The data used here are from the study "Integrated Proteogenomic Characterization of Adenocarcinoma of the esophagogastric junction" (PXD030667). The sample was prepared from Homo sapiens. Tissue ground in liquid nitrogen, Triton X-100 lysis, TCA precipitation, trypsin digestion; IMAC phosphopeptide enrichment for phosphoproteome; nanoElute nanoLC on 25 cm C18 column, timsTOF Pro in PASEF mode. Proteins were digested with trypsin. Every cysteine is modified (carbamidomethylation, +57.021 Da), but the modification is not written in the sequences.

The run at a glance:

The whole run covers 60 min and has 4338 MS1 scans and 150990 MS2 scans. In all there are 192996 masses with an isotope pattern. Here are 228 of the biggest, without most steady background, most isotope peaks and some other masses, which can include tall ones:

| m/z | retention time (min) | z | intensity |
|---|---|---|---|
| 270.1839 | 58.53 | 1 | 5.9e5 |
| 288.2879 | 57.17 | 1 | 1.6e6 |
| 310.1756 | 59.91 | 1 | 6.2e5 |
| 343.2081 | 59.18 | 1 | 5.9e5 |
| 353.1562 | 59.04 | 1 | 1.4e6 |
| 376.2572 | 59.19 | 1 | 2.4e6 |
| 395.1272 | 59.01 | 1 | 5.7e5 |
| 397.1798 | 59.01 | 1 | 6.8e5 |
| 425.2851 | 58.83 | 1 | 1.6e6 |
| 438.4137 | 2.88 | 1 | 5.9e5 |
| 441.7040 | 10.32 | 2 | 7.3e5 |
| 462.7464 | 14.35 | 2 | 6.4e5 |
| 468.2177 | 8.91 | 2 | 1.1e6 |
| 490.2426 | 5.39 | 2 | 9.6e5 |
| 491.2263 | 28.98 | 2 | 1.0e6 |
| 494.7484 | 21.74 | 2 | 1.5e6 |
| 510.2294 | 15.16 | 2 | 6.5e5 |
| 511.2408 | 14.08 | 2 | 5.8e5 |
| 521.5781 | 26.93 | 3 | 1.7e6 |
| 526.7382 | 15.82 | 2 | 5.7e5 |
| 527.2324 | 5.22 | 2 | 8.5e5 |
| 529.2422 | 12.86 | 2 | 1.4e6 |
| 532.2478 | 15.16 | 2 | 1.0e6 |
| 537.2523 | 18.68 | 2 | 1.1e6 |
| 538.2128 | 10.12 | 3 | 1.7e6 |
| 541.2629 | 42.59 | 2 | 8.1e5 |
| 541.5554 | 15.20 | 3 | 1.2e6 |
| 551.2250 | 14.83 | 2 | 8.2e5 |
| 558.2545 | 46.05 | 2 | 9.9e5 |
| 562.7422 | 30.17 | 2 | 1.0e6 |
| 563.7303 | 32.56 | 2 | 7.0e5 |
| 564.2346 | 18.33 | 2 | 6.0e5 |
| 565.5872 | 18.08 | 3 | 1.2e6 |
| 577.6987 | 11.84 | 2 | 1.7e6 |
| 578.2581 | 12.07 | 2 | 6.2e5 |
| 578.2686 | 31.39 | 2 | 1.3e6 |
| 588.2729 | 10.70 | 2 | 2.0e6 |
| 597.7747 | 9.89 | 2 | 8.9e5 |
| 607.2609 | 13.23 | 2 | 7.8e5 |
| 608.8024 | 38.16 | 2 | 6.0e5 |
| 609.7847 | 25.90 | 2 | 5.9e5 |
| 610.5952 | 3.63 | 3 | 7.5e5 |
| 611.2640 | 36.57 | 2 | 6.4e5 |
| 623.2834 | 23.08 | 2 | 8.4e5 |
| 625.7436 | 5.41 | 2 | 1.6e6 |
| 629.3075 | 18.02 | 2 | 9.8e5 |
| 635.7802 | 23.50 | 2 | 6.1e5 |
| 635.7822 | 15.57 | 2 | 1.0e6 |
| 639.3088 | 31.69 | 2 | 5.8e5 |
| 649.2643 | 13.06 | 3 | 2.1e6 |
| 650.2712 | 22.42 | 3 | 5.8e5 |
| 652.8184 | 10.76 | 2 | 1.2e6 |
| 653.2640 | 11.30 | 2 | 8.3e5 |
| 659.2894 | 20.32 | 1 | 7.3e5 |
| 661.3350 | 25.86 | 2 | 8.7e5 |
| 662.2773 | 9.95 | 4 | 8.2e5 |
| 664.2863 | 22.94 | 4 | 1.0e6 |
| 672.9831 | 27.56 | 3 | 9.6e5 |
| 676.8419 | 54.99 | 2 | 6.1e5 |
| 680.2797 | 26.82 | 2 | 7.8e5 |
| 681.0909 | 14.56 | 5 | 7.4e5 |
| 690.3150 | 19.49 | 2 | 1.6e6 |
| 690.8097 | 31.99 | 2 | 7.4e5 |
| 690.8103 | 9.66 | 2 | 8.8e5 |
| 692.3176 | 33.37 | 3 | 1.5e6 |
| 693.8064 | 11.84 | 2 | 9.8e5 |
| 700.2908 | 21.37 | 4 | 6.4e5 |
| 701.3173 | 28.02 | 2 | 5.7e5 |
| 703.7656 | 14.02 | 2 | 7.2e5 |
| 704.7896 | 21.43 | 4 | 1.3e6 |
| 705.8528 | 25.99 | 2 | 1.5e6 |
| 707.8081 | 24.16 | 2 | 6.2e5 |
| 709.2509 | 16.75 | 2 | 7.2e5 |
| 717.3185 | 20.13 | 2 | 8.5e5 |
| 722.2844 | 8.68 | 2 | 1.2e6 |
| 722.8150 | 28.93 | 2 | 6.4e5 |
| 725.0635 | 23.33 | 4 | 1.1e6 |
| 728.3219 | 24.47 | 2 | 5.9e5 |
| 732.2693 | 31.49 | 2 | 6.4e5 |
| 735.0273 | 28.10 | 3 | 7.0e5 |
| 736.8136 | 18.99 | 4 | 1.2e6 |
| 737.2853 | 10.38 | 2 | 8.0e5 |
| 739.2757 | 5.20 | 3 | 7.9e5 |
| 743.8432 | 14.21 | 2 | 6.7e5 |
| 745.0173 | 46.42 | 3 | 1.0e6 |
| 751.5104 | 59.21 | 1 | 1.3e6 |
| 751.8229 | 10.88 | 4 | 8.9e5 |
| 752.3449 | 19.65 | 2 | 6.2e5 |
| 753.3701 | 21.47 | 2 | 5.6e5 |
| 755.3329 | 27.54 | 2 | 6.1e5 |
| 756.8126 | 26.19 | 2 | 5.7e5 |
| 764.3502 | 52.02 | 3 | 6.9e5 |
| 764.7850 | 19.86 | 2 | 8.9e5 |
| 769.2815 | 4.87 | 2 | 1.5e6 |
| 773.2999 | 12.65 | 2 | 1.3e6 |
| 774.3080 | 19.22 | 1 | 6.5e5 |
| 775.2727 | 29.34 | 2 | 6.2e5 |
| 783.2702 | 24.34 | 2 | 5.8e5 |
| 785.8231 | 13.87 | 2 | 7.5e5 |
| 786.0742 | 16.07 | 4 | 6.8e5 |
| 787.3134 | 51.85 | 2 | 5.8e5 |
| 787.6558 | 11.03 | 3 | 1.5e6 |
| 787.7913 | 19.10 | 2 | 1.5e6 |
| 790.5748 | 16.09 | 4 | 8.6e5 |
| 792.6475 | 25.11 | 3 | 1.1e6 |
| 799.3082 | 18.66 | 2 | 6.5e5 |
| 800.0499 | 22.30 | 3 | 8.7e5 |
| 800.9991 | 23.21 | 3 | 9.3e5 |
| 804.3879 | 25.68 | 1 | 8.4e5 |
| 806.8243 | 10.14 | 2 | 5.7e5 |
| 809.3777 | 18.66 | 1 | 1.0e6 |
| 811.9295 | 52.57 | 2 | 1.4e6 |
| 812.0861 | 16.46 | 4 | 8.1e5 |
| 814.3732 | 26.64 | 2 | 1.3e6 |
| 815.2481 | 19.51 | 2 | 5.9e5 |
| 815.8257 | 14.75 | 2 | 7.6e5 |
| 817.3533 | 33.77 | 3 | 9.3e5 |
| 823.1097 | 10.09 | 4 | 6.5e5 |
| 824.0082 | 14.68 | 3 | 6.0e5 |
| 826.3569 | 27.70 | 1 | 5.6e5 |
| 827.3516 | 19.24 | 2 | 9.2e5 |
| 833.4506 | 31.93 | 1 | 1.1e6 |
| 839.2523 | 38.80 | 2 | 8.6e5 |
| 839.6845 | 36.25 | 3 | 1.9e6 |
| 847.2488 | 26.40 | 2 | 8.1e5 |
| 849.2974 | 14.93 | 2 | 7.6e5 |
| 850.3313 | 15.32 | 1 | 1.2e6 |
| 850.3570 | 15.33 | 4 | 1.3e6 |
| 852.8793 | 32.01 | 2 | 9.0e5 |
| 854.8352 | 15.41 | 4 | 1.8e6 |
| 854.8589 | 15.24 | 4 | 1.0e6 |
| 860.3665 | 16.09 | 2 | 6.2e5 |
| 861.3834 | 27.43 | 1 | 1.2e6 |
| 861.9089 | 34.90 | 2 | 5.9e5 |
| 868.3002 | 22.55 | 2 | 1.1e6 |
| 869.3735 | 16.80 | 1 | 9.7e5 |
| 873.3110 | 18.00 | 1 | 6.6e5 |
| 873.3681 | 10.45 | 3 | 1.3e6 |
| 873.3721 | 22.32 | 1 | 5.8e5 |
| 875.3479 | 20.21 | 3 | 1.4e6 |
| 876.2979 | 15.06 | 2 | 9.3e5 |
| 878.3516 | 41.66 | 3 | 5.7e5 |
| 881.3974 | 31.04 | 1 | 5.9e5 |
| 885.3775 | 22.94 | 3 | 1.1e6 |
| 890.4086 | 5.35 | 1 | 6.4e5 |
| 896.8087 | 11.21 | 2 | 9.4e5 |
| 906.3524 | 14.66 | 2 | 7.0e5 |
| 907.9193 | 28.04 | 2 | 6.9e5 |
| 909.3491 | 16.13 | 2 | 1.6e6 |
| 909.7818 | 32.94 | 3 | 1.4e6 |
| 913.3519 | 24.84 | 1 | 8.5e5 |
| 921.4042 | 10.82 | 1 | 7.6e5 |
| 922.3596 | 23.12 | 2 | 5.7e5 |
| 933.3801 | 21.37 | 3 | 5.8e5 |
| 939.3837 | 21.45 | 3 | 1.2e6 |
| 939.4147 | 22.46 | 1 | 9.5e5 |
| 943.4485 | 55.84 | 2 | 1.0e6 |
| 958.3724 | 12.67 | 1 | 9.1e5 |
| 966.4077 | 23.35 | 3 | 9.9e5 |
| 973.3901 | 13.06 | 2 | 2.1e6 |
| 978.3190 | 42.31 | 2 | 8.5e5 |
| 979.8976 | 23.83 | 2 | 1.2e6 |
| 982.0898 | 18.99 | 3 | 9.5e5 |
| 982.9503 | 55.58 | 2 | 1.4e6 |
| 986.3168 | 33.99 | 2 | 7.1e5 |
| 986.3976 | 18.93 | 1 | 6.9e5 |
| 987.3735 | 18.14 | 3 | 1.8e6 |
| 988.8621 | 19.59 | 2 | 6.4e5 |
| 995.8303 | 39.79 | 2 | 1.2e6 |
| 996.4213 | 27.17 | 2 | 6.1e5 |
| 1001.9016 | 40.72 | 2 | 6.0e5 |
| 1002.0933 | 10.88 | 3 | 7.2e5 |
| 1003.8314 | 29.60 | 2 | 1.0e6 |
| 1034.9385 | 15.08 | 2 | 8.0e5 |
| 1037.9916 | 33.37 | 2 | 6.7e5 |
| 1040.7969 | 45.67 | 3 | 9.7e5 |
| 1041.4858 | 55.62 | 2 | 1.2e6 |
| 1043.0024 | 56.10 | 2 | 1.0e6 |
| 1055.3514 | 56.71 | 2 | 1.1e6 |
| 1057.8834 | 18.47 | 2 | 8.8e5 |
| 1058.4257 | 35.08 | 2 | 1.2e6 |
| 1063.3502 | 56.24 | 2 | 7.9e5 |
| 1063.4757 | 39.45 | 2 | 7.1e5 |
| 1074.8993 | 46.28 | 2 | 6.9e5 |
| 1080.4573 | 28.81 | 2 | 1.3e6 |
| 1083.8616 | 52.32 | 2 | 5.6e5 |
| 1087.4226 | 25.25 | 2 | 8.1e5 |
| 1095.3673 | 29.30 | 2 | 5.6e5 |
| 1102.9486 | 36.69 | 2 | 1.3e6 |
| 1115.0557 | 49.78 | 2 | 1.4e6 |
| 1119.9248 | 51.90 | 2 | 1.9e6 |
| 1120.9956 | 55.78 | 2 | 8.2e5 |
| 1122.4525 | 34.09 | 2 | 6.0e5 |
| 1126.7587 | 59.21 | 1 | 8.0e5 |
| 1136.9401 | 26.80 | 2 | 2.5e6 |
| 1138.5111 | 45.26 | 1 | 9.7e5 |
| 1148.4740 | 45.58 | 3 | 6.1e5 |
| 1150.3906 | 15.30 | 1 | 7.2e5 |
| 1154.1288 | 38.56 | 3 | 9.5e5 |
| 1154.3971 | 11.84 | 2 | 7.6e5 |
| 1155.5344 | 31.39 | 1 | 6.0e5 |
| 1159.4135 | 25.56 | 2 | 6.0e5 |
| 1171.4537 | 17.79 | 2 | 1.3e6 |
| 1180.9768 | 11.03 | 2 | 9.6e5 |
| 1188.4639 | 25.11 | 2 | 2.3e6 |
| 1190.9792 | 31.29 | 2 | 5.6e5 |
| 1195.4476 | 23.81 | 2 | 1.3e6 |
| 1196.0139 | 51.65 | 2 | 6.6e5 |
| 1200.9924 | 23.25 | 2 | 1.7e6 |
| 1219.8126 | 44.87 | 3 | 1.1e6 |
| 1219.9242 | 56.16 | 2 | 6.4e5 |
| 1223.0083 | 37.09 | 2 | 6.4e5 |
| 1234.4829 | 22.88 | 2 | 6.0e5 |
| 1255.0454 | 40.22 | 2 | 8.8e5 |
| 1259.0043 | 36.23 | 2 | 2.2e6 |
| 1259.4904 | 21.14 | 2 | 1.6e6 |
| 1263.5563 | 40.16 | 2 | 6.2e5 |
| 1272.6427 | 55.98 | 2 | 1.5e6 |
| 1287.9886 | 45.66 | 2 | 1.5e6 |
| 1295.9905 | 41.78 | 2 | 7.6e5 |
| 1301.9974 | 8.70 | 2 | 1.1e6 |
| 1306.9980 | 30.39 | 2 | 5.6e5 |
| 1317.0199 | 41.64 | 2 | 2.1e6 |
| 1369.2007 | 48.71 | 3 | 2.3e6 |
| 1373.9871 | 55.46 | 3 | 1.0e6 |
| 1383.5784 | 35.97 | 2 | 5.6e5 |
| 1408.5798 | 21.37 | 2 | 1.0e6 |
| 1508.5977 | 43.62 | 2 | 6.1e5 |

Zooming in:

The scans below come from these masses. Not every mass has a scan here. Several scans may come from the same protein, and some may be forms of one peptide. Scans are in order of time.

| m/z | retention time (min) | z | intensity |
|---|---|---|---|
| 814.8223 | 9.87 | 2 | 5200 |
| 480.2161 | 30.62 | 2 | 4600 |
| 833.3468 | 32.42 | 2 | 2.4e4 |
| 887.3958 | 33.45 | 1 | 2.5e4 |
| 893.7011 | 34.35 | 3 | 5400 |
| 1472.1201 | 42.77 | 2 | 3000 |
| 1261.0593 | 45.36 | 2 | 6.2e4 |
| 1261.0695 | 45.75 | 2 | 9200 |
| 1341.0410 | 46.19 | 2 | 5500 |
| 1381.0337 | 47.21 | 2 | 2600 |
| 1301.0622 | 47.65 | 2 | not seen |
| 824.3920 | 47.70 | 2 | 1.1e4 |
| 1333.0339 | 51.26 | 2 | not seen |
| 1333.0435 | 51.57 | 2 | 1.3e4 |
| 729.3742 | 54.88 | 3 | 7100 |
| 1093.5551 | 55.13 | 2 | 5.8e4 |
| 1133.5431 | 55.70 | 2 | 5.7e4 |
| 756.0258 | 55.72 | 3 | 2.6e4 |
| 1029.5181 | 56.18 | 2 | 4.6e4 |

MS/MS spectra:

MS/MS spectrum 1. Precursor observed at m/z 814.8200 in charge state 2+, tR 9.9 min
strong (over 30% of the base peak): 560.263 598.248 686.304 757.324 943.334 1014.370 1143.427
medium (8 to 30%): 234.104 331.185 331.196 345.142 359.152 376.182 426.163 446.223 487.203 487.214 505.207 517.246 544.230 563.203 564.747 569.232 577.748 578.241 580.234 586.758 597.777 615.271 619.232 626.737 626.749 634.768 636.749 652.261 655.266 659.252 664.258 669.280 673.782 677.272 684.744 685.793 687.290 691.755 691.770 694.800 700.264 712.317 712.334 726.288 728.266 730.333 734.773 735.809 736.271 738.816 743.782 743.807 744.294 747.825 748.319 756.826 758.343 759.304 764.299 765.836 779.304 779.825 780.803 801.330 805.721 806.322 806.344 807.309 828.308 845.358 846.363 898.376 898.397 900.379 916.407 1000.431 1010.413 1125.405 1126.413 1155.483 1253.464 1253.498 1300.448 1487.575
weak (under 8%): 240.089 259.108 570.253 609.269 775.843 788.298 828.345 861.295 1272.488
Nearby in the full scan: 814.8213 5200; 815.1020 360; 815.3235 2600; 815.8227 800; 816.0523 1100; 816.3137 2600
Likeliest peptide: AASEQQADTS[+79.9663]GGDSPK
Match probability: 90%
Runners-up: AASEQQADT[+79.9663]SGGDSPK 10%
The fragments leave the site open.
Assignments (first sequence):
331.196: y3
359.152: b4
446.223: y4
487.214: b5
560.263: y6
563.203: y11-NH3 2+
586.758: y12-H3PO4 2+
598.248: b6-NH3
615.271: b6
626.749: y12-H2O 2+
669.280: b7-NH3
686.304: b7
691.755: y13-NH3 2+
694.800: y14-H3PO4 2+
700.264: y13 2+
730.333: y8-H3PO4
734.773: y14-H2O 2+
743.782: y14 2+
765.836: precursor-H3PO4 2+
779.304: y15 2+
801.330: b8
828.308: y8
845.358: y9-H3PO4
916.407: y10-H3PO4
943.334: y9
1014.370: y10
1125.405: y11-NH3
1126.413: b11
1253.464: y12-NH3

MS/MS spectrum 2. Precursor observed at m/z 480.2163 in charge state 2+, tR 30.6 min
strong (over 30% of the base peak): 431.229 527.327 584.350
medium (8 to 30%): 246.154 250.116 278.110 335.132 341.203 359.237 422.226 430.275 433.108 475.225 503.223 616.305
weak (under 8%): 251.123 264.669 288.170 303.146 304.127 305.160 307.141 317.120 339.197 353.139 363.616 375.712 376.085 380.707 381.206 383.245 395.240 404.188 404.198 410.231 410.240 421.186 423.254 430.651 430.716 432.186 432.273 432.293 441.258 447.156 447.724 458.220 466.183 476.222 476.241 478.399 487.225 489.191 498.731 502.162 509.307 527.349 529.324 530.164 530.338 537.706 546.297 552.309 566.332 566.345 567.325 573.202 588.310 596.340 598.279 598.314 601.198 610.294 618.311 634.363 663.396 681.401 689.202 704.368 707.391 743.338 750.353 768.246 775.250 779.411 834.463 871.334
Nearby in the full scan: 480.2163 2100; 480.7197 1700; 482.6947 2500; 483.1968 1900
Likeliest peptide: [-17.0265]-QS[+79.9663]PGPALAR
Match probability: 99%
Assignments:
246.154: y2
278.110: b3-H3PO4
335.132: b4-H3PO4
341.203: y7 2+
359.237: y3
375.712: y8-H3PO4 2+
376.085: b3
430.275: y4
431.229: precursor-H3PO4 2+
432.186: b5-H3PO4
433.108: b4
503.223: b6-H3PO4
527.327: y5
530.164: b5
567.325: y6-NH3
573.202: a6
584.350: y6
601.198: b6
616.305: b7-H3PO4
681.401: y7

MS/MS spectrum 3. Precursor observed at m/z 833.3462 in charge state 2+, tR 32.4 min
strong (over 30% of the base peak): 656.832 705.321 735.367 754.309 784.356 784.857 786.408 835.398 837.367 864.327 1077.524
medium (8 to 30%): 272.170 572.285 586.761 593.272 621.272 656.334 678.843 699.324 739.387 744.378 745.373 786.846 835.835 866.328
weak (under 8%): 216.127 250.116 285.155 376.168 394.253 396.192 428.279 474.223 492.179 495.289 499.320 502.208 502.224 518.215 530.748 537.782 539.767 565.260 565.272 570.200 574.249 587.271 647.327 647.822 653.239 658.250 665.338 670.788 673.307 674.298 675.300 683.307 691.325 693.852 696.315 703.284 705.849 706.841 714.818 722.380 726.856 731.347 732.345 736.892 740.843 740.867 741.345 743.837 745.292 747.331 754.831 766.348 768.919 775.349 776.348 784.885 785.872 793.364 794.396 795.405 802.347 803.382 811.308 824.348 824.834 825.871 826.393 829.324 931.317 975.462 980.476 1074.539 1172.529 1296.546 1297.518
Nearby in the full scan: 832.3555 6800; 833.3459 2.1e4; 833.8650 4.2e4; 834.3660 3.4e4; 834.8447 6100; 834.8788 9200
Likeliest peptide: SAPAS[+79.9663]PTHPGLMS[+79.9663]PR
Match probability: 98%
Assignments:
272.170: y2
396.192: b5-H3PO4
537.782: y10-H3PO4 2+
565.272: b12-H3PO4 2+
570.200: y4
586.761: y10 2+
621.272: y11-H3PO4 2+
683.307: y5
705.321: y13-H3PO4 2+
731.347: b8-H3PO4
739.387: y7-H3PO4
740.843: y14-H3PO4 2+
741.345: y14-H3PO4 2+ 13C
745.292: y13-H2O 2+
754.309: y13 2+
784.356: precursor-H3PO4 2+
784.857: precursor-H3PO4 2+ 13C
811.308: b8-H2O
824.348: precursor-H2O 2+
824.834: precursor-NH3 2+
829.324: b8
837.367: y7
1074.539: y10-H3PO4
1172.529: y10
1296.546: b13-H3PO4

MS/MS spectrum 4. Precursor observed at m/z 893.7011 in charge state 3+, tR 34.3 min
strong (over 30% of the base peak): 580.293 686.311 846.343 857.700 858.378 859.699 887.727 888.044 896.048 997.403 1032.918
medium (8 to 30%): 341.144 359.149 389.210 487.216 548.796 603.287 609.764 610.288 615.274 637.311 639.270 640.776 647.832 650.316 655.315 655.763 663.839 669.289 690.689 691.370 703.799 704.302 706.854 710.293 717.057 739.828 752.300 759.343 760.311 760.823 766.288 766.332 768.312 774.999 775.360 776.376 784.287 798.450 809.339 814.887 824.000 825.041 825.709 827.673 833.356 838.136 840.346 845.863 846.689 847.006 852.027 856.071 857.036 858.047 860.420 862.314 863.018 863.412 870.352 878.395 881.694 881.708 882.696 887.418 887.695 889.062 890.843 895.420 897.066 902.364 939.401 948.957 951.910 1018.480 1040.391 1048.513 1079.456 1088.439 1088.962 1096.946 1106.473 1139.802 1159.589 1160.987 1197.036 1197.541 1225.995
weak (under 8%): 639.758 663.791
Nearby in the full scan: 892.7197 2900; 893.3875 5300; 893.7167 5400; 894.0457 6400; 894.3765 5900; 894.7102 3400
Likeliest peptide: AASEQQADTSGGDSPKDESKPPFSY[+79.9663]
Match probability: 40%
Runners-up: AASEQQADTSGGDSPKDES[+79.9663]KPPFSY 20%; AASEQQADTSGGDS[+79.9663]PKDESKPPFSY 20%; none of these 20%
The fragments leave the site open.
Assignments (first sequence):
341.144: b4-H2O
359.149: b4
487.216: b5
615.274: b6
639.270: y10 2+
669.289: b7-NH3
686.311: b7
845.863: y15 2+
846.343: y23 3+
887.695: precursor-H2O 3+
888.044: precursor-NH3 3+
997.403: y18 2+
1032.918: y19 2+
1088.439: y20-NH3 2+
1096.946: y20 2+
1160.987: y21 2+

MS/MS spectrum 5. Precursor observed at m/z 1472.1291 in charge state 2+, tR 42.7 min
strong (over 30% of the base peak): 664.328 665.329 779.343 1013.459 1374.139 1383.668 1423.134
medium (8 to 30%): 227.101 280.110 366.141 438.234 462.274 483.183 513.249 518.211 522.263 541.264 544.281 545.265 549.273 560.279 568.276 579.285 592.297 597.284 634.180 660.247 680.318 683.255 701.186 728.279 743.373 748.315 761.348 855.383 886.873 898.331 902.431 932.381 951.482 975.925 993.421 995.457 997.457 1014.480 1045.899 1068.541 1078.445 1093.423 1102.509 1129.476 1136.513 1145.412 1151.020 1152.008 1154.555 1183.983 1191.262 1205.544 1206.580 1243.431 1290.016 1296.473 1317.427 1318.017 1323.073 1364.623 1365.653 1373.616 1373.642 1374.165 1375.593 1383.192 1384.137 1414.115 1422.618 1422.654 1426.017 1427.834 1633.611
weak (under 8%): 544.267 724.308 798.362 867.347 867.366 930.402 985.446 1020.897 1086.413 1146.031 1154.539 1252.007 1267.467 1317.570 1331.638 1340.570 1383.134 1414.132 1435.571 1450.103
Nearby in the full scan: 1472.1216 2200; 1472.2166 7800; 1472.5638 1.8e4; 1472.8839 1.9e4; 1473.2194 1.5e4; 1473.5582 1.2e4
Likeliest peptide: SGGLQTPECLS[+79.9663]REGS[+79.9663]PIPHDPEFGSK as its M+1 isotope
Match probability: 20%
Runners-up: S[+79.9663]GGLQTPECLSREGS[+79.9663]PIPHDPEFGSK as its M+1 isotope 20%; S[+79.9663]GGLQT[+79.9663]PECLSREGSPIPHDPEFGSK as its M+1 isotope 10%; S[+79.9663]GGLQTPECLS[+79.9663]REGSPIPHDPEFGSK as its M+1 isotope 10%; none of these 40%
The fragments leave the site open.
Assignments (first sequence):
438.234: y4
544.267: b6
549.273: y5-H2O
560.279: internal PIPHD
664.328: y6
665.329: y6 13C
724.308: y13 2+
748.315: b13 2+
761.348: y7-H2O
779.343: y7
930.402: b9
995.457: y9-H2O
1013.459: y9
1078.445: y18-NH3 2+
1151.020: y20-H3PO4 2+
1206.580: y11-NH3
1318.017: b23-NH3 2+
1422.654: precursor-H3PO4 2+

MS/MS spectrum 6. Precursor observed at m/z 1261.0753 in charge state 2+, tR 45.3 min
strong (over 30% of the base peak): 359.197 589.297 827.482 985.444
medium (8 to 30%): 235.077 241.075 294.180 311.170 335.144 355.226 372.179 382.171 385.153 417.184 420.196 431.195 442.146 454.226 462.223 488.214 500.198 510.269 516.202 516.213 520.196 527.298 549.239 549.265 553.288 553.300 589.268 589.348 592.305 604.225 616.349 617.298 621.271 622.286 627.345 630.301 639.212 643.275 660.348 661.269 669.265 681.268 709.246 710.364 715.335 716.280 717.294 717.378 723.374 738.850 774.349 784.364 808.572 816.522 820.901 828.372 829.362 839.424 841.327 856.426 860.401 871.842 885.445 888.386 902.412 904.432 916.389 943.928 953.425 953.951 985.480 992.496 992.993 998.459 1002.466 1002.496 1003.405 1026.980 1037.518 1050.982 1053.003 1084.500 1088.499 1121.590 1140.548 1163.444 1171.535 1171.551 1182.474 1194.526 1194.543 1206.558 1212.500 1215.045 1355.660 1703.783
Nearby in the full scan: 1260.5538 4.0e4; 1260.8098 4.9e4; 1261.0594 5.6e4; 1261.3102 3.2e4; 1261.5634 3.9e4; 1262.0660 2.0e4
Likeliest peptide: SM[+15.9949]VSPVPS[+79.9663]PTGTISVPNSCPASPR
Match probability: 90%
Runners-up: SM[+15.9949]VSPVPSPTGT[+79.9663]ISVPNSCPASPR 5%
The fragments leave the site open.
Assignments (first sequence):
235.077: b2
294.180: internal PVP
311.170: internal VPN
359.197: y3
431.195: internal M[+15.9949]VSP
454.226: b5-CH4SO
510.269: y5-NH3
527.298: y5
589.297: a6
617.298: b6
774.349: y7
820.901: y16 2+
888.386: y8
943.928: y18-H2O 2+
985.444: y9
1002.466: y19 2+
1050.982: y20 2+
1084.500: y10
1171.551: y11

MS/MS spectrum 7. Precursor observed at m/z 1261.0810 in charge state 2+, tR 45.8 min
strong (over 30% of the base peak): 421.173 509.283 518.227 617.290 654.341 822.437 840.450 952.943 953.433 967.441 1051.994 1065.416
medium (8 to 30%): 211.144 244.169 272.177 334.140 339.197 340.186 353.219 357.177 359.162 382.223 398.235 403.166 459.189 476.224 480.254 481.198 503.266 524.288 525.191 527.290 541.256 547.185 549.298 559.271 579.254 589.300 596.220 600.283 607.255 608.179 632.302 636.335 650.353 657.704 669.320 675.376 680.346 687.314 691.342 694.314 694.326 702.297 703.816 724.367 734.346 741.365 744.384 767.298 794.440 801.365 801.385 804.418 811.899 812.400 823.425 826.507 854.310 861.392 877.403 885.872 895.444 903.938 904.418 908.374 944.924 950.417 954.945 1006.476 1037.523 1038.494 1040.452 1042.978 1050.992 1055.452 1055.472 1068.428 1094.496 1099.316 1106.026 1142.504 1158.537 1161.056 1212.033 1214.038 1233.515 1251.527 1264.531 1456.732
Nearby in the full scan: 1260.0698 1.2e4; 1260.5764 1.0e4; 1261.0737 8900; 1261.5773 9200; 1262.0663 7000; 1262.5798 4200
Likeliest peptide: SM[+15.9949]VSPVPSPTGTISVPNSCPAS[+79.9663]PR
Match probability: 99%
Assignments:
272.177: y2
334.140: b3
357.177: b4-CH4SO
403.166: b4-H2O
421.173: b4
509.283: y5-H3PO4
518.227: b5
589.300: a6
607.255: y5
617.290: b6
650.353: b7-CH4SO
669.320: y6-H3PO4
767.298: y6
801.385: b8
811.899: y16-H3PO4 2+
812.400: y16-H3PO4 2+ 13C
854.310: y7
903.938: y18-H3PO4 2+
904.418: y17 2+
952.943: y18 2+
967.441: y9-H3PO4
1038.494: b11-H2O
1050.992: y20 2+
1065.416: y9
1094.496: y21 2+
1233.515: y11-H2O
1251.527: y11
1456.732: b15

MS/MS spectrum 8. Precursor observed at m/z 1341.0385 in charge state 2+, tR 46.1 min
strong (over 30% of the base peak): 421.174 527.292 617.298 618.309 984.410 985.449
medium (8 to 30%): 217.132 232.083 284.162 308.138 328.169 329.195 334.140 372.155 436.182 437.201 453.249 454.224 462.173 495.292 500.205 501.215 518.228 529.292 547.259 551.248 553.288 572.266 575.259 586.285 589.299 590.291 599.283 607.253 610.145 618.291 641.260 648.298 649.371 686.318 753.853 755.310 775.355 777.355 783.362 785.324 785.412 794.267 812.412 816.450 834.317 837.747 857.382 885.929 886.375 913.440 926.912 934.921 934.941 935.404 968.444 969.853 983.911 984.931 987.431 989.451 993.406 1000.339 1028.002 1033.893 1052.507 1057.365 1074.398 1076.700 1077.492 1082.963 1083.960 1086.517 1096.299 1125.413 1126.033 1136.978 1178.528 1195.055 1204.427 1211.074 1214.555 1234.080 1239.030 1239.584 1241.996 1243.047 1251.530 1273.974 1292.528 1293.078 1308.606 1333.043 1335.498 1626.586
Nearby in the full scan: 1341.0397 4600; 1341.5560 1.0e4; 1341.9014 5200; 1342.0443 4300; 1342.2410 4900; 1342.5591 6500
Against scan 7, this peptide measures about 159.92 Da heavier. Recurring here: scan 7's b3, b4, b5, b6 and y11.
Likeliest peptide: SM[+15.9949]VSPVPS[+79.9663]PTGT[+79.9663]IS[+79.9663]VPNSCPASPR
Match probability: 50%
Runners-up: SM[+15.9949]VSPVPS[+79.9663]PT[+79.9663]GTIS[+79.9663]VPNSCPASPR 30%; none of these 20%
The fragments leave the site open.
Assignments (first sequence):
284.162: internal VSP
334.140: b3
421.174: b4
518.228: b5
527.292: y5
589.299: a6
599.283: b6-H2O
617.298: b6
783.362: b8-H3PO4
983.911: y18-H3PO4 2+
985.449: y9
1251.530: y11

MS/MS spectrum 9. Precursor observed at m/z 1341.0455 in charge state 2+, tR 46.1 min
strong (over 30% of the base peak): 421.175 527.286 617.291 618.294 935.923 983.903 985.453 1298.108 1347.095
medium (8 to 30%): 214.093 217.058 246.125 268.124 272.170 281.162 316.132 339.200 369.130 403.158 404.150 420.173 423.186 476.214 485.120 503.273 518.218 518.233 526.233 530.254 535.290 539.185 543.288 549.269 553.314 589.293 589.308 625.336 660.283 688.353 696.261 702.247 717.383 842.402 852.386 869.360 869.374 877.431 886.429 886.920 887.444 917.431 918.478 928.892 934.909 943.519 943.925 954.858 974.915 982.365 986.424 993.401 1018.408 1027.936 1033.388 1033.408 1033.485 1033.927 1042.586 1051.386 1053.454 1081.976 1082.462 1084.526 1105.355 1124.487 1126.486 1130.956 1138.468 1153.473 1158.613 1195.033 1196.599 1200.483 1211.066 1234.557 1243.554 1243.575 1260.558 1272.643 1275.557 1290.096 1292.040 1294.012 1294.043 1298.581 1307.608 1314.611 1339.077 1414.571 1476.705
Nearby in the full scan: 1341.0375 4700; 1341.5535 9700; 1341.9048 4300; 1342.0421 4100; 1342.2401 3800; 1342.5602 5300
Likeliest peptide: SM[+15.9949]VSPVPS[+79.9663]PTGT[+79.9663]IS[+79.9663]VPNSCPASPR
Match probability: 50%
Runners-up: SM[+15.9949]VSPVPS[+79.9663]PT[+79.9663]GTIS[+79.9663]VPNSCPASPR 20%; SM[+15.9949]VSPVPSPT[+79.9663]GT[+79.9663]IS[+79.9663]VPNSCPASPR 5%; none of these 25%
The fragments leave the site open.
Assignments (first sequence):
272.170: y2
316.132: b3-H2O
403.158: b4-H2O
421.175: b4
518.233: b5
527.286: y5
617.291: b6
983.903: y18-H3PO4 2+
985.453: y9
1081.976: y20-H3PO4 2+
1084.526: y10
1130.956: y20 2+
1292.040: precursor-H3PO4 2+

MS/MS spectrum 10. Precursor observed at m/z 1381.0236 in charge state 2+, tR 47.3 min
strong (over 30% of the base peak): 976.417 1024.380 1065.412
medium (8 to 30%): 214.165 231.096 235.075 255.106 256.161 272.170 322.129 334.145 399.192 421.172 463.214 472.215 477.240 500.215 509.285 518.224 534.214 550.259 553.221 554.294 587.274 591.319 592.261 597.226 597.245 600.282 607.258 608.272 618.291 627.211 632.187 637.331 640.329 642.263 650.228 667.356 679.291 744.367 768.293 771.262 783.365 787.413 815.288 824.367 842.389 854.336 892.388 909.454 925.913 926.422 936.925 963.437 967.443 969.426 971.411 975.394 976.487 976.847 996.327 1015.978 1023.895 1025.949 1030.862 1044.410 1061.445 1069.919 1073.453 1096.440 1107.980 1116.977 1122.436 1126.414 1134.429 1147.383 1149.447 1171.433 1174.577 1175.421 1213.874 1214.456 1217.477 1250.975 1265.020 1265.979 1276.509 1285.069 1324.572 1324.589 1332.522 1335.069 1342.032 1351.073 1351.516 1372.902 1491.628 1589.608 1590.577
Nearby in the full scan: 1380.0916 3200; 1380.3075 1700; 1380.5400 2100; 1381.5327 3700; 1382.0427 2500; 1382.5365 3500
Likeliest peptide: SM[+15.9949]VSPVPS[+79.9663]PTGT[+79.9663]IS[+79.9663]VPNSCPAS[+79.9663]PR
Match probability: 45%
Runners-up: SM[+15.9949]VSPVPS[+79.9663]PT[+79.9663]GTIS[+79.9663]VPNSCPAS[+79.9663]PR 30%; SM[+15.9949]VSPVPS[+79.9663]PT[+79.9663]GT[+79.9663]ISVPNSCPAS[+79.9663]PR 10%; none of these 15%
The fragments leave the site open.
Assignments (first sequence):
235.075: b2
272.170: y2
334.145: b3
421.172: b4
500.215: b5-H2O
509.285: y5-H3PO4
518.224: b5
607.258: y5
783.365: b8-H3PO4
854.336: y7
967.443: y9-H3PO4
1023.895: y18-H3PO4 2+
1061.445: b10-H2O
1065.412: y9
1122.436: y19 2+
1214.456: y21 2+

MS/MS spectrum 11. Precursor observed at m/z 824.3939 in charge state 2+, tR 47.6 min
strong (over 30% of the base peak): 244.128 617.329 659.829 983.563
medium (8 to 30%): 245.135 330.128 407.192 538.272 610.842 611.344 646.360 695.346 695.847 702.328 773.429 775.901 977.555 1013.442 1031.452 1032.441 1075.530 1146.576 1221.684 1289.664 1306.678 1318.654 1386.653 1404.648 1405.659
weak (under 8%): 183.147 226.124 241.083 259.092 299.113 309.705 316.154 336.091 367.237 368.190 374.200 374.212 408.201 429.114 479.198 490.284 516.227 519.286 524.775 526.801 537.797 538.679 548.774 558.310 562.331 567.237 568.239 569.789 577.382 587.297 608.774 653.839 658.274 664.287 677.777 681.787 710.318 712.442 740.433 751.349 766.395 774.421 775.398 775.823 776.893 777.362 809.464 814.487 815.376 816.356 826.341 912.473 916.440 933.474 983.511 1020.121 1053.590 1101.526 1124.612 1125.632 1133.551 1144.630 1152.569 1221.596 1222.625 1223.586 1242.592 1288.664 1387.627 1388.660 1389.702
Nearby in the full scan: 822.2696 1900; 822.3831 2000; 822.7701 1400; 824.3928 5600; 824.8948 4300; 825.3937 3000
Likeliest peptide: EEAPAS[+79.9663]PLRPLYPQ
Match probability: 99%
Assignments:
241.083: b2-H2O
244.128: y2
259.092: b2
330.128: b3
336.091: internal PAS[+79.9663]
407.192: y3
516.227: b9 2+
526.801: y9-H3PO4 2+
567.237: b6-H3PO4
577.382: internal PLRPL
610.842: y11-H3PO4 2+
611.344: y11-H3PO4 2+ 13C
617.329: y5
646.360: y12-H3PO4 2+
653.839: b12-H3PO4 2+
659.829: y11 2+
664.287: b7-H3PO4
695.346: y12 2+
695.847: y12 2+ 13C
702.328: internal PAS[+79.9663]PLR
751.349: b13 2+
773.429: y6
775.398: precursor-H3PO4 2+
775.901: precursor-H3PO4 2+ 13C
815.376: precursor-H2O 2+
933.474: b9-H3PO4
983.563: y8
1013.442: b9-H2O
1031.452: b9
1221.596: y10
1223.586: b11-H2O
1306.678: b12-H3PO4
1318.654: y11
1386.653: b12-H2O
1387.627: b12-NH3
1389.702: y12
1404.648: b12
1405.659: b12 13C

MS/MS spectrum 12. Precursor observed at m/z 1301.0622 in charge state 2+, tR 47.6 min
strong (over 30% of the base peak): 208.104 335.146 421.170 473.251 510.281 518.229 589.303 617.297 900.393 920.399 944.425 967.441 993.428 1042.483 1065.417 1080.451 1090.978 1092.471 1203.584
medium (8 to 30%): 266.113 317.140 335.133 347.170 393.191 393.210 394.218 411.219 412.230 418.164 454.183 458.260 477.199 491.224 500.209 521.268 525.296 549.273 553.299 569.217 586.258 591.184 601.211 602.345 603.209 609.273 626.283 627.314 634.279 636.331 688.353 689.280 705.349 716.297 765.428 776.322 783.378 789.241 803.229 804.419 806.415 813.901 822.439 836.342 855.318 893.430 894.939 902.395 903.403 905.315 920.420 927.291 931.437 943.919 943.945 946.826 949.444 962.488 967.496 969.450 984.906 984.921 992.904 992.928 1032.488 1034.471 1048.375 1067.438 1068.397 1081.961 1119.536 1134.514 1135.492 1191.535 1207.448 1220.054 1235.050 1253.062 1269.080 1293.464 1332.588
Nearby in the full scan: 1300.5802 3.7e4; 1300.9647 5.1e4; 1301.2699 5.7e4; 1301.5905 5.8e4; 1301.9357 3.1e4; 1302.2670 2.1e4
Compared with scan 7, this peptide measures about 79.96 Da heavier. The peaks in common include scan 7's b5, b6 and y9. Moved by the same mass, divided by the ion's charge: scan 7's y20 2+ to 1090.978.
Likeliest peptide: SM[+15.9949]VSPVPS[+79.9663]PTGTISVPNSCPAS[+79.9663]PR
Match probability: 50%
Runners-up: SM[+15.9949]VSPVPSPTGTIS[+79.9663]VPNSCPAS[+79.9663]PR 15%; SM[+15.9949]VSPVPSPTGT[+79.9663]ISVPNSCPAS[+79.9663]PR 10%; SM[+15.9949]VSPVPS[+79.9663]PTGTISVPNS[+79.9663]CPASPR 5%; none of these 20%
The fragments leave the site open.
Assignments (first sequence):
412.230: y4-H3PO4
518.229: b5
553.299: b6-CH4SO
589.303: a6
617.297: b6
783.378: b8-H3PO4
943.919: y18-H3PO4 2+
967.441: y9-H3PO4
1065.417: y9
1090.978: y20 2+
1332.588: b13-H2O

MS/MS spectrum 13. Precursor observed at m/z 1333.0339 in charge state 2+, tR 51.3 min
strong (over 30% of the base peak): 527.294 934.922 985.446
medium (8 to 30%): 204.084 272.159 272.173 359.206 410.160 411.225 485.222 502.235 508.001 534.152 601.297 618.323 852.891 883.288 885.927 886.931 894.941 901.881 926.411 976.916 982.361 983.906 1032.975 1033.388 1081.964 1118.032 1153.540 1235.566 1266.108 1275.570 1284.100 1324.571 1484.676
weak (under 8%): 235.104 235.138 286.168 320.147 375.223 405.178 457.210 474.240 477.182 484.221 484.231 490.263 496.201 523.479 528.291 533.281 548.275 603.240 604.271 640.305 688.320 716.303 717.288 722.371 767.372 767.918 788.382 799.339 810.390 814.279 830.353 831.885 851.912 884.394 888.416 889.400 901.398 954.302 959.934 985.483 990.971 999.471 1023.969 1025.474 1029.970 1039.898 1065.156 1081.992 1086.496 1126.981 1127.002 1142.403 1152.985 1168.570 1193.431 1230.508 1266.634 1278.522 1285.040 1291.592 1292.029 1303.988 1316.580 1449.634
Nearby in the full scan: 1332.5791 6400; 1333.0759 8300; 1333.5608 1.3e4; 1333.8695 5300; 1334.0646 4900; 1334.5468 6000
Likeliest peptide: SMVSPVPS[+79.9663]PT[+79.9663]GTIS[+79.9663]VPNSCPASPR
Match probability: 45%
Runners-up: SMVSPVPS[+79.9663]PTGT[+79.9663]IS[+79.9663]VPNSCPASPR 40%; none of these 15%
The fragments leave the site open.
Assignments (first sequence):
272.159: internal GTI
272.173: y2
359.206: y3
405.178: b4
474.240: a5
484.221: b5-H2O
502.235: b5
527.294: y5
601.297: b6
767.372: b8-H3PO4
888.416: y8
983.906: y18-H3PO4 2+
985.446: y9
1081.964: y20-H3PO4 2+
1153.540: y11-H3PO4
1266.634: y12-H3PO4
1316.580: b13-H3PO4

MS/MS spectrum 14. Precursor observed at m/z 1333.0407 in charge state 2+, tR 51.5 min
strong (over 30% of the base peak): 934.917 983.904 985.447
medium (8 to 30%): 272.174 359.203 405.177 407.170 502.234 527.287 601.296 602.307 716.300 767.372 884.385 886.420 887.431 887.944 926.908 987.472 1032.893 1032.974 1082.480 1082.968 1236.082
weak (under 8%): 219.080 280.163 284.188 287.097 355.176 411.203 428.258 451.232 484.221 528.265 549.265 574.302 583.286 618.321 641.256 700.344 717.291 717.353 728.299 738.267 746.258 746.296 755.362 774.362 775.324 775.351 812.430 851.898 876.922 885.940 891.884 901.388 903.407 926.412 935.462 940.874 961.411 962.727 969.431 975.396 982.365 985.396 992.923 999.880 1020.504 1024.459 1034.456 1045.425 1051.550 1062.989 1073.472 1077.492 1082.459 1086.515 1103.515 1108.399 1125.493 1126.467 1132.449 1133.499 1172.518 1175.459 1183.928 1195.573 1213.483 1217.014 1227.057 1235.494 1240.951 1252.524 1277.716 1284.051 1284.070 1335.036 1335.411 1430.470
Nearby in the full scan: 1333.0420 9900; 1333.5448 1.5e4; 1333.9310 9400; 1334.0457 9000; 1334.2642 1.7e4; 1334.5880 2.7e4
Likeliest peptide: SMVSPVPS[+79.9663]PTGT[+79.9663]IS[+79.9663]VPNSCPASPR
Match probability: 45%
Runners-up: SMVSPVPS[+79.9663]PT[+79.9663]GTIS[+79.9663]VPNSCPASPR 30%; SMVSPVPS[+79.9663]PT[+79.9663]GT[+79.9663]ISVPNSCPASPR 5%; none of these 20%
The fragments leave the site open.
Assignments (first sequence):
219.080: b2
272.174: y2
359.203: y3
405.177: b4
484.221: b5-H2O
502.234: b5
527.287: y5
583.286: b6-H2O
601.296: b6
767.372: b8-H3PO4
774.362: y7
851.898: y16-H3PO4 2+
891.884: y16-H2O 2+
983.904: y18-H3PO4 2+
985.447: y9
1032.893: y18 2+
1045.425: b10-H2O
1125.493: y21-H3PO4 2+
1284.051: precursor-H3PO4 2+

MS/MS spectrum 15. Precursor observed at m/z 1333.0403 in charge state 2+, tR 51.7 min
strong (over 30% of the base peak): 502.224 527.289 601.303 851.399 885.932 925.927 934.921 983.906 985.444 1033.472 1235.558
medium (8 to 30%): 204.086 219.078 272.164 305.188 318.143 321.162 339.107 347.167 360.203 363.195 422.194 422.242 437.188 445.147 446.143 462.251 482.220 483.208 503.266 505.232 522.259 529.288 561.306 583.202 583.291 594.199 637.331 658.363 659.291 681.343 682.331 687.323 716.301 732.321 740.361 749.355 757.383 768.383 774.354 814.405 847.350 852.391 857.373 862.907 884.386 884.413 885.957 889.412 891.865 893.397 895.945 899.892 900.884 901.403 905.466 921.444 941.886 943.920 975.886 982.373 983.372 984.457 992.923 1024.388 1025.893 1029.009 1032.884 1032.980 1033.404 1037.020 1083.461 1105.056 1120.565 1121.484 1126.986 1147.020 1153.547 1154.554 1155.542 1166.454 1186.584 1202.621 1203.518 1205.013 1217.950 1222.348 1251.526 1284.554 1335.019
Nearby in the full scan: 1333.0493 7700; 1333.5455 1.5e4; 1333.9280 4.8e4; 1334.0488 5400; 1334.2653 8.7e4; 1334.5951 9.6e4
Likeliest peptide: SMVSPVPS[+79.9663]PT[+79.9663]GTIS[+79.9663]VPNSCPASPR
Match probability: 30%
Runners-up: SMVSPVPS[+79.9663]PTGT[+79.9663]IS[+79.9663]VPNSCPASPR 25%; SMVS[+79.9663]PVPS[+79.9663]PTGTIS[+79.9663]VPNSCPASPR 20%; SMVSPVPSPT[+79.9663]GT[+79.9663]IS[+79.9663]VPNSCPASPR 5%; none of these 20%
The fragments leave the site open.
Assignments (first sequence):
219.078: b2
318.143: b3
502.224: b5
527.289: y5
583.291: b6-H2O
601.303: b6
687.323: y6
774.354: y7
847.350: b8-H2O
891.865: y16-H2O 2+
900.884: y16 2+
983.906: y18-H3PO4 2+
985.444: y9
1024.388: y18-NH3 2+
1032.884: y18 2+
1153.547: y11-H3PO4
1154.554: y11-H3PO4 13C
1203.518: b12-H3PO4
1251.526: y11

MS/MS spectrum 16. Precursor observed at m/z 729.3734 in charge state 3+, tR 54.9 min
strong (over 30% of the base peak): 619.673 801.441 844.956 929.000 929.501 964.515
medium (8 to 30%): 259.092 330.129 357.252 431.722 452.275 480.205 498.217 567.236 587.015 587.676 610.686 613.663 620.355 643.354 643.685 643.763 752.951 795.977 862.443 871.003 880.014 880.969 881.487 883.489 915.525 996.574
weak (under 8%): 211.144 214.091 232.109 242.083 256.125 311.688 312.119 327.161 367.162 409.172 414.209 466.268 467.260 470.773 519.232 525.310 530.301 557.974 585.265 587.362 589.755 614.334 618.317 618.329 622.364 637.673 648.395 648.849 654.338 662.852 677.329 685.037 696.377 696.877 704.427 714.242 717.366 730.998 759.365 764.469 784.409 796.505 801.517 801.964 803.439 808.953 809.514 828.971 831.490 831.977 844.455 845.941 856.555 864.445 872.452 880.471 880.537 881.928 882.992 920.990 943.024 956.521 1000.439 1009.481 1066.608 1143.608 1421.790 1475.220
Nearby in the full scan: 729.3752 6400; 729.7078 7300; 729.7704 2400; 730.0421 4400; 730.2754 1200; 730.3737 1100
Relative to scan 11, the neutral mass is about 538.33 Da heavier. The peaks in common include that scan's b2 and b3. Shifted by that mass, divided by the ion's charge: scan 11's y11 2+ to 929.000 (y16 2+ here), y12 2+ to 964.515 (y17 2+ here).
Likeliest peptide: EEAPASPLRPLYPQIS[+79.9663]PLK
Match probability: 99%
Assignments:
259.092: b2
312.119: b3-H2O
330.129: b3
357.252: y3
409.172: b4-H2O
431.722: y7 2+
480.205: b5-H2O
498.217: b5
567.236: b6-H2O
618.329: y10 2+
619.673: y16 3+
622.364: internal PASPLR
643.354: y17 3+
643.685: y17 3+ 13C
654.338: b12-NH3 2+
662.852: b12 2+
696.377: y11 2+
696.877: y11 2+ 13C
764.469: y7-H3PO4
795.977: y14-H3PO4 2+
801.441: y13 2+
831.490: y15-H3PO4 2+
844.956: y14 2+
862.443: y7
880.014: y16-H3PO4 2+
880.471: y15 2+
915.525: y17-H3PO4 2+
929.000: y16 2+
929.501: y16 2+ 13C
964.515: y17 2+
1143.608: b11-H2O

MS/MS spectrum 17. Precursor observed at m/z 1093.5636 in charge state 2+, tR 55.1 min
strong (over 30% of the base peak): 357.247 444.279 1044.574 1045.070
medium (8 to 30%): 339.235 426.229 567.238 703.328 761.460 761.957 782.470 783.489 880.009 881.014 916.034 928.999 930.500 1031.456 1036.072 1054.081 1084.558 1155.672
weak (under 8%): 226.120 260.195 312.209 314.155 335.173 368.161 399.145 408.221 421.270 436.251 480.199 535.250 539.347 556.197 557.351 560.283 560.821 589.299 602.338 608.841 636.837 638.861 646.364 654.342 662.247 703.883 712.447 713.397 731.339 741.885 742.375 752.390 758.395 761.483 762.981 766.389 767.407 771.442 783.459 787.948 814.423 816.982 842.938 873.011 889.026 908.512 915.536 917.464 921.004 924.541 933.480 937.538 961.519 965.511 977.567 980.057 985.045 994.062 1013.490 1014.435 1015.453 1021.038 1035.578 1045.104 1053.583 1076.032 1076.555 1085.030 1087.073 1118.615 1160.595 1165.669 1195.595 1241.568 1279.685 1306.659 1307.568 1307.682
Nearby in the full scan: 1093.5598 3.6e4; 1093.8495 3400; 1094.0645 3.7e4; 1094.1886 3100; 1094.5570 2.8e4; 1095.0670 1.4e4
Against scan 11, this peptide measures about 538.34 Da heavier. Shared peaks include that scan's b9. Moved by the same mass, divided by the ion's charge: scan 11's y2 to 782.470 (y7 here), y5 to 1155.672 (y10 here), y11 2+ to 928.999 (y16 2+ here).
Likeliest peptide: EEAPAS[+79.9663]PLRPLYPQISPLK
Match probability: 99%
Assignments:
260.195: y2
339.235: y3-H2O
357.247: y3
426.229: internal PQIS
444.279: y4
480.199: b5-H2O
539.347: y5-H2O
567.238: b6-H3PO4
761.460: y13 2+
761.957: y13 2+ 13C
766.389: b14-H3PO4 2+
782.470: y7
880.009: y16-H3PO4 2+
915.536: y17-H3PO4 2+
916.034: y17-H3PO4 2+ 13C
928.999: y16 2+
933.480: b9-H3PO4
980.057: y18-H3PO4 2+
1014.435: b9-NH3
1031.456: b9
1044.574: precursor-H3PO4 2+
1045.070: precursor-H3PO4 2+ 13C
1084.558: precursor-H2O 2+
1085.030: precursor-NH3 2+
1155.672: y10
1241.568: b11
1306.659: b12-H3PO4

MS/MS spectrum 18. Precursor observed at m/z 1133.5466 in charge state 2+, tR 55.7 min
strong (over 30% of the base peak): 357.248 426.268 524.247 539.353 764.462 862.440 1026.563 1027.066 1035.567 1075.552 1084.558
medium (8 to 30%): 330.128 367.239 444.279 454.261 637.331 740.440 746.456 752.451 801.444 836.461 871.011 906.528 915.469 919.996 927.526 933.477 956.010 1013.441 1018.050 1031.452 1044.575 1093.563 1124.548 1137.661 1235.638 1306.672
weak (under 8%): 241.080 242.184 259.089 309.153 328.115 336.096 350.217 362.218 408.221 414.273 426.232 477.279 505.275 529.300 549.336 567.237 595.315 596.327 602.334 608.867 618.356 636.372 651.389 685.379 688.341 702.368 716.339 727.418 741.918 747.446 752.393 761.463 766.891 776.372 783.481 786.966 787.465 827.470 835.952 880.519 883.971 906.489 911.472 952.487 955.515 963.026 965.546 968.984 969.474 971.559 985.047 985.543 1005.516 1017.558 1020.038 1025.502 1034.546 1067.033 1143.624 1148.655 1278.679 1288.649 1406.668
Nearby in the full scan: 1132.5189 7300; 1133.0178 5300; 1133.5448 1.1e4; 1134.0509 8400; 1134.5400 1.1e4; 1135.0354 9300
Against scan 17, the neutral mass is about 79.97 Da heavier. Shared peaks include that scan's b9 and y3. Shifted by that mass, divided by the ion's charge: scan 17's y4 to 524.247, y7 to 862.440, y10 to 1235.638, y13 2+ to 801.444, y16 2+ to 968.984.
Likeliest peptide: EEAPAS[+79.9663]PLRPLYPQIS[+79.9663]PLK
Match probability: 99%
Assignments:
241.080: b2-H2O
242.184: y2-H2O
259.089: b2
330.128: b3
336.096: internal PAS[+79.9663]
357.248: y3
426.268: y4-H3PO4
524.247: y4
539.353: y5-H3PO4
567.237: b6-H3PO4
637.331: y5
702.368: b13-H3PO4 2+
716.339: internal PQIS[+79.9663]PL
740.440: internal PLRPLY
752.451: y13-H3PO4 2+
764.462: y7-H3PO4
801.444: y13 2+
835.952: y14-H3PO4 2+
836.461: y14-H3PO4 2+ 13C
862.440: y7
919.996: y16-H3PO4 2+
927.526: y8-H3PO4
933.477: b9-H3PO4
955.515: y17-H3PO4 2+
956.010: y17-H3PO4 2+ 13C
968.984: y16 2+
1013.441: b9-H2O
1020.038: y18-H3PO4 2+
1025.502: y8
1031.452: b9
1084.558: precursor-H3PO4 2+
1124.548: precursor-H2O 2+
1137.661: y10-H3PO4
1235.638: y10
1306.672: b12-H3PO4

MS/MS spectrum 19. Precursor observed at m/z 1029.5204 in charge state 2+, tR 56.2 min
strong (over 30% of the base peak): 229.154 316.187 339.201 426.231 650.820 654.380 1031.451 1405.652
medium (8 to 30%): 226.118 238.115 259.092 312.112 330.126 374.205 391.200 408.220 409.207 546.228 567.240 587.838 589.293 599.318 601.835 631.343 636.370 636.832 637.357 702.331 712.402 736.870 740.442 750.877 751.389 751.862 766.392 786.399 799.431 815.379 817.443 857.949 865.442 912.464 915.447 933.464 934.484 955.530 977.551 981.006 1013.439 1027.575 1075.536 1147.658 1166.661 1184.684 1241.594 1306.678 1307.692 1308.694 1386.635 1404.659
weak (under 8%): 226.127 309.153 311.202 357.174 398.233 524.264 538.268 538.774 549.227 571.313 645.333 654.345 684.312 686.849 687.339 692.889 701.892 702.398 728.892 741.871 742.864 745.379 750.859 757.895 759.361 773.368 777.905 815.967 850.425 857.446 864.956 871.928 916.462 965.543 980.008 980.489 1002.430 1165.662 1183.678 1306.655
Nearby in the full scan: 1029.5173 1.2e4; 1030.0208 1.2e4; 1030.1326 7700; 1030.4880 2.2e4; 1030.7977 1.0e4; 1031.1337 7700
Relative to scan 16, the neutral mass is about 128.07 Da lighter. Recurring here: scan 16's b2 and b3. Moved by the same mass, divided by the ion's charge: that scan's y16 2+ to 864.956 (y15 2+ here).
Likeliest peptide: EEAPAS[+79.9663]PLRPLYPQISPL
Match probability: 99%
Assignments:
226.118: internal PQ
229.154: y2
259.092: b2
316.187: y3
330.126: b3
339.201: internal PQI
374.205: internal PLY
426.231: internal PQIS
546.228: internal PAS[+79.9663]PL
567.240: b6-H3PO4
599.318: internal PLYPQ
636.370: y6-H2O
637.357: y6-NH3
654.380: y6
702.331: internal PAS[+79.9663]PLR
712.402: internal PLYPQI
740.442: internal PLRPLY
766.392: b14-H3PO4 2+
799.431: y7-H2O
815.379: b14 2+
815.967: y15-H3PO4 2+
817.443: y7
864.956: y15 2+
871.928: b15 2+
915.447: b16 2+
933.464: b9-H3PO4
1013.439: b9-H2O
1027.575: y9
1031.451: b9
1165.662: y10-H2O
1166.661: y10-NH3
1183.678: y10
1241.594: b11
1306.678: b12-H3PO4
1307.692: b12-H3PO4 13C
1308.694: b12-H3PO4 13C2
1386.635: b12-H2O
1404.659: b12
1405.652: b12 13C

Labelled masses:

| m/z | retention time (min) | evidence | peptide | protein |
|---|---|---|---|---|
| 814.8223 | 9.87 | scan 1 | AASEQQADTS[+79.9663]GGDSPK (site uncertain) | FOXK1 |
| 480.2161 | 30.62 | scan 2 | [-17.0265]-QS[+79.9663]PGPALAR | FOXK1 |
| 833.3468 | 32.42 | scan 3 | SAPAS[+79.9663]PTHPGLMS[+79.9663]PR | FOXK1 |
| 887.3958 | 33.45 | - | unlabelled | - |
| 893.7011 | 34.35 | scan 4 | AASEQQADTSGGDSPKDESKPPFSY[+79.9663] (only a guess) | FOXK1, if the peptide is right |
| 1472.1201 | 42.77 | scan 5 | SGGLQTPECLS[+79.9663]REGS[+79.9663]PIPHDPEFGSK as its M+1 isotope (only a guess) | FOXK1, if the peptide is right |
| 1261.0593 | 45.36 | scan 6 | SM[+15.9949]VSPVPS[+79.9663]PTGTISVPNSCPASPR (site uncertain) | FOXK1 |
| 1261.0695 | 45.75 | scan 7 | SM[+15.9949]VSPVPSPTGTISVPNSCPAS[+79.9663]PR | FOXK1 |
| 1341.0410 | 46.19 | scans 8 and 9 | SM[+15.9949]VSPVPS[+79.9663]PTGT[+79.9663]IS[+79.9663]VPNSCPASPR (uncertain) | FOXK1, if the peptide is right |
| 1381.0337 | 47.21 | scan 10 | SM[+15.9949]VSPVPS[+79.9663]PTGT[+79.9663]IS[+79.9663]VPNSCPAS[+79.9663]PR (site uncertain) | FOXK1 |
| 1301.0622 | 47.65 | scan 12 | SM[+15.9949]VSPVPS[+79.9663]PTGTISVPNSCPAS[+79.9663]PR (site uncertain) | FOXK1 |
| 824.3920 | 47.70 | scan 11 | EEAPAS[+79.9663]PLRPLYPQ | FOXK1 |
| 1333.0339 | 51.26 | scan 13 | SMVSPVPS[+79.9663]PT[+79.9663]GTIS[+79.9663]VPNSCPASPR (site uncertain) | FOXK1 |
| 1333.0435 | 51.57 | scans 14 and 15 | SMVSPVPS[+79.9663]PTGT[+79.9663]IS[+79.9663]VPNSCPASPR (site uncertain) | FOXK1 |
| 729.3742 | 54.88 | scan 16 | EEAPASPLRPLYPQIS[+79.9663]PLK | FOXK1 |
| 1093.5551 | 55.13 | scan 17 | EEAPAS[+79.9663]PLRPLYPQISPLK | FOXK1 |
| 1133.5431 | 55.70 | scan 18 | EEAPAS[+79.9663]PLRPLYPQIS[+79.9663]PLK | FOXK1 |
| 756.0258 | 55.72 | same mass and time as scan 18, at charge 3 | EEAPAS[+79.9663]PLRPLYPQIS[+79.9663]PLK | FOXK1 |
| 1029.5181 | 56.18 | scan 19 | EEAPAS[+79.9663]PLRPLYPQISPL | FOXK1 |

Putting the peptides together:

- Scans 1, 2, 3, 6, 7, 10, 11, 12, 13, 14, 15, 16, 17, 18 and 19: 7 peptides of Forkhead box protein K1 (FOXK1, P85037). These scans cover residues 100-108, 208-226, 236-259, 286-301 and 416-430 of its 733 residues. Scans 4, 5, 8 and 9 may belong here too.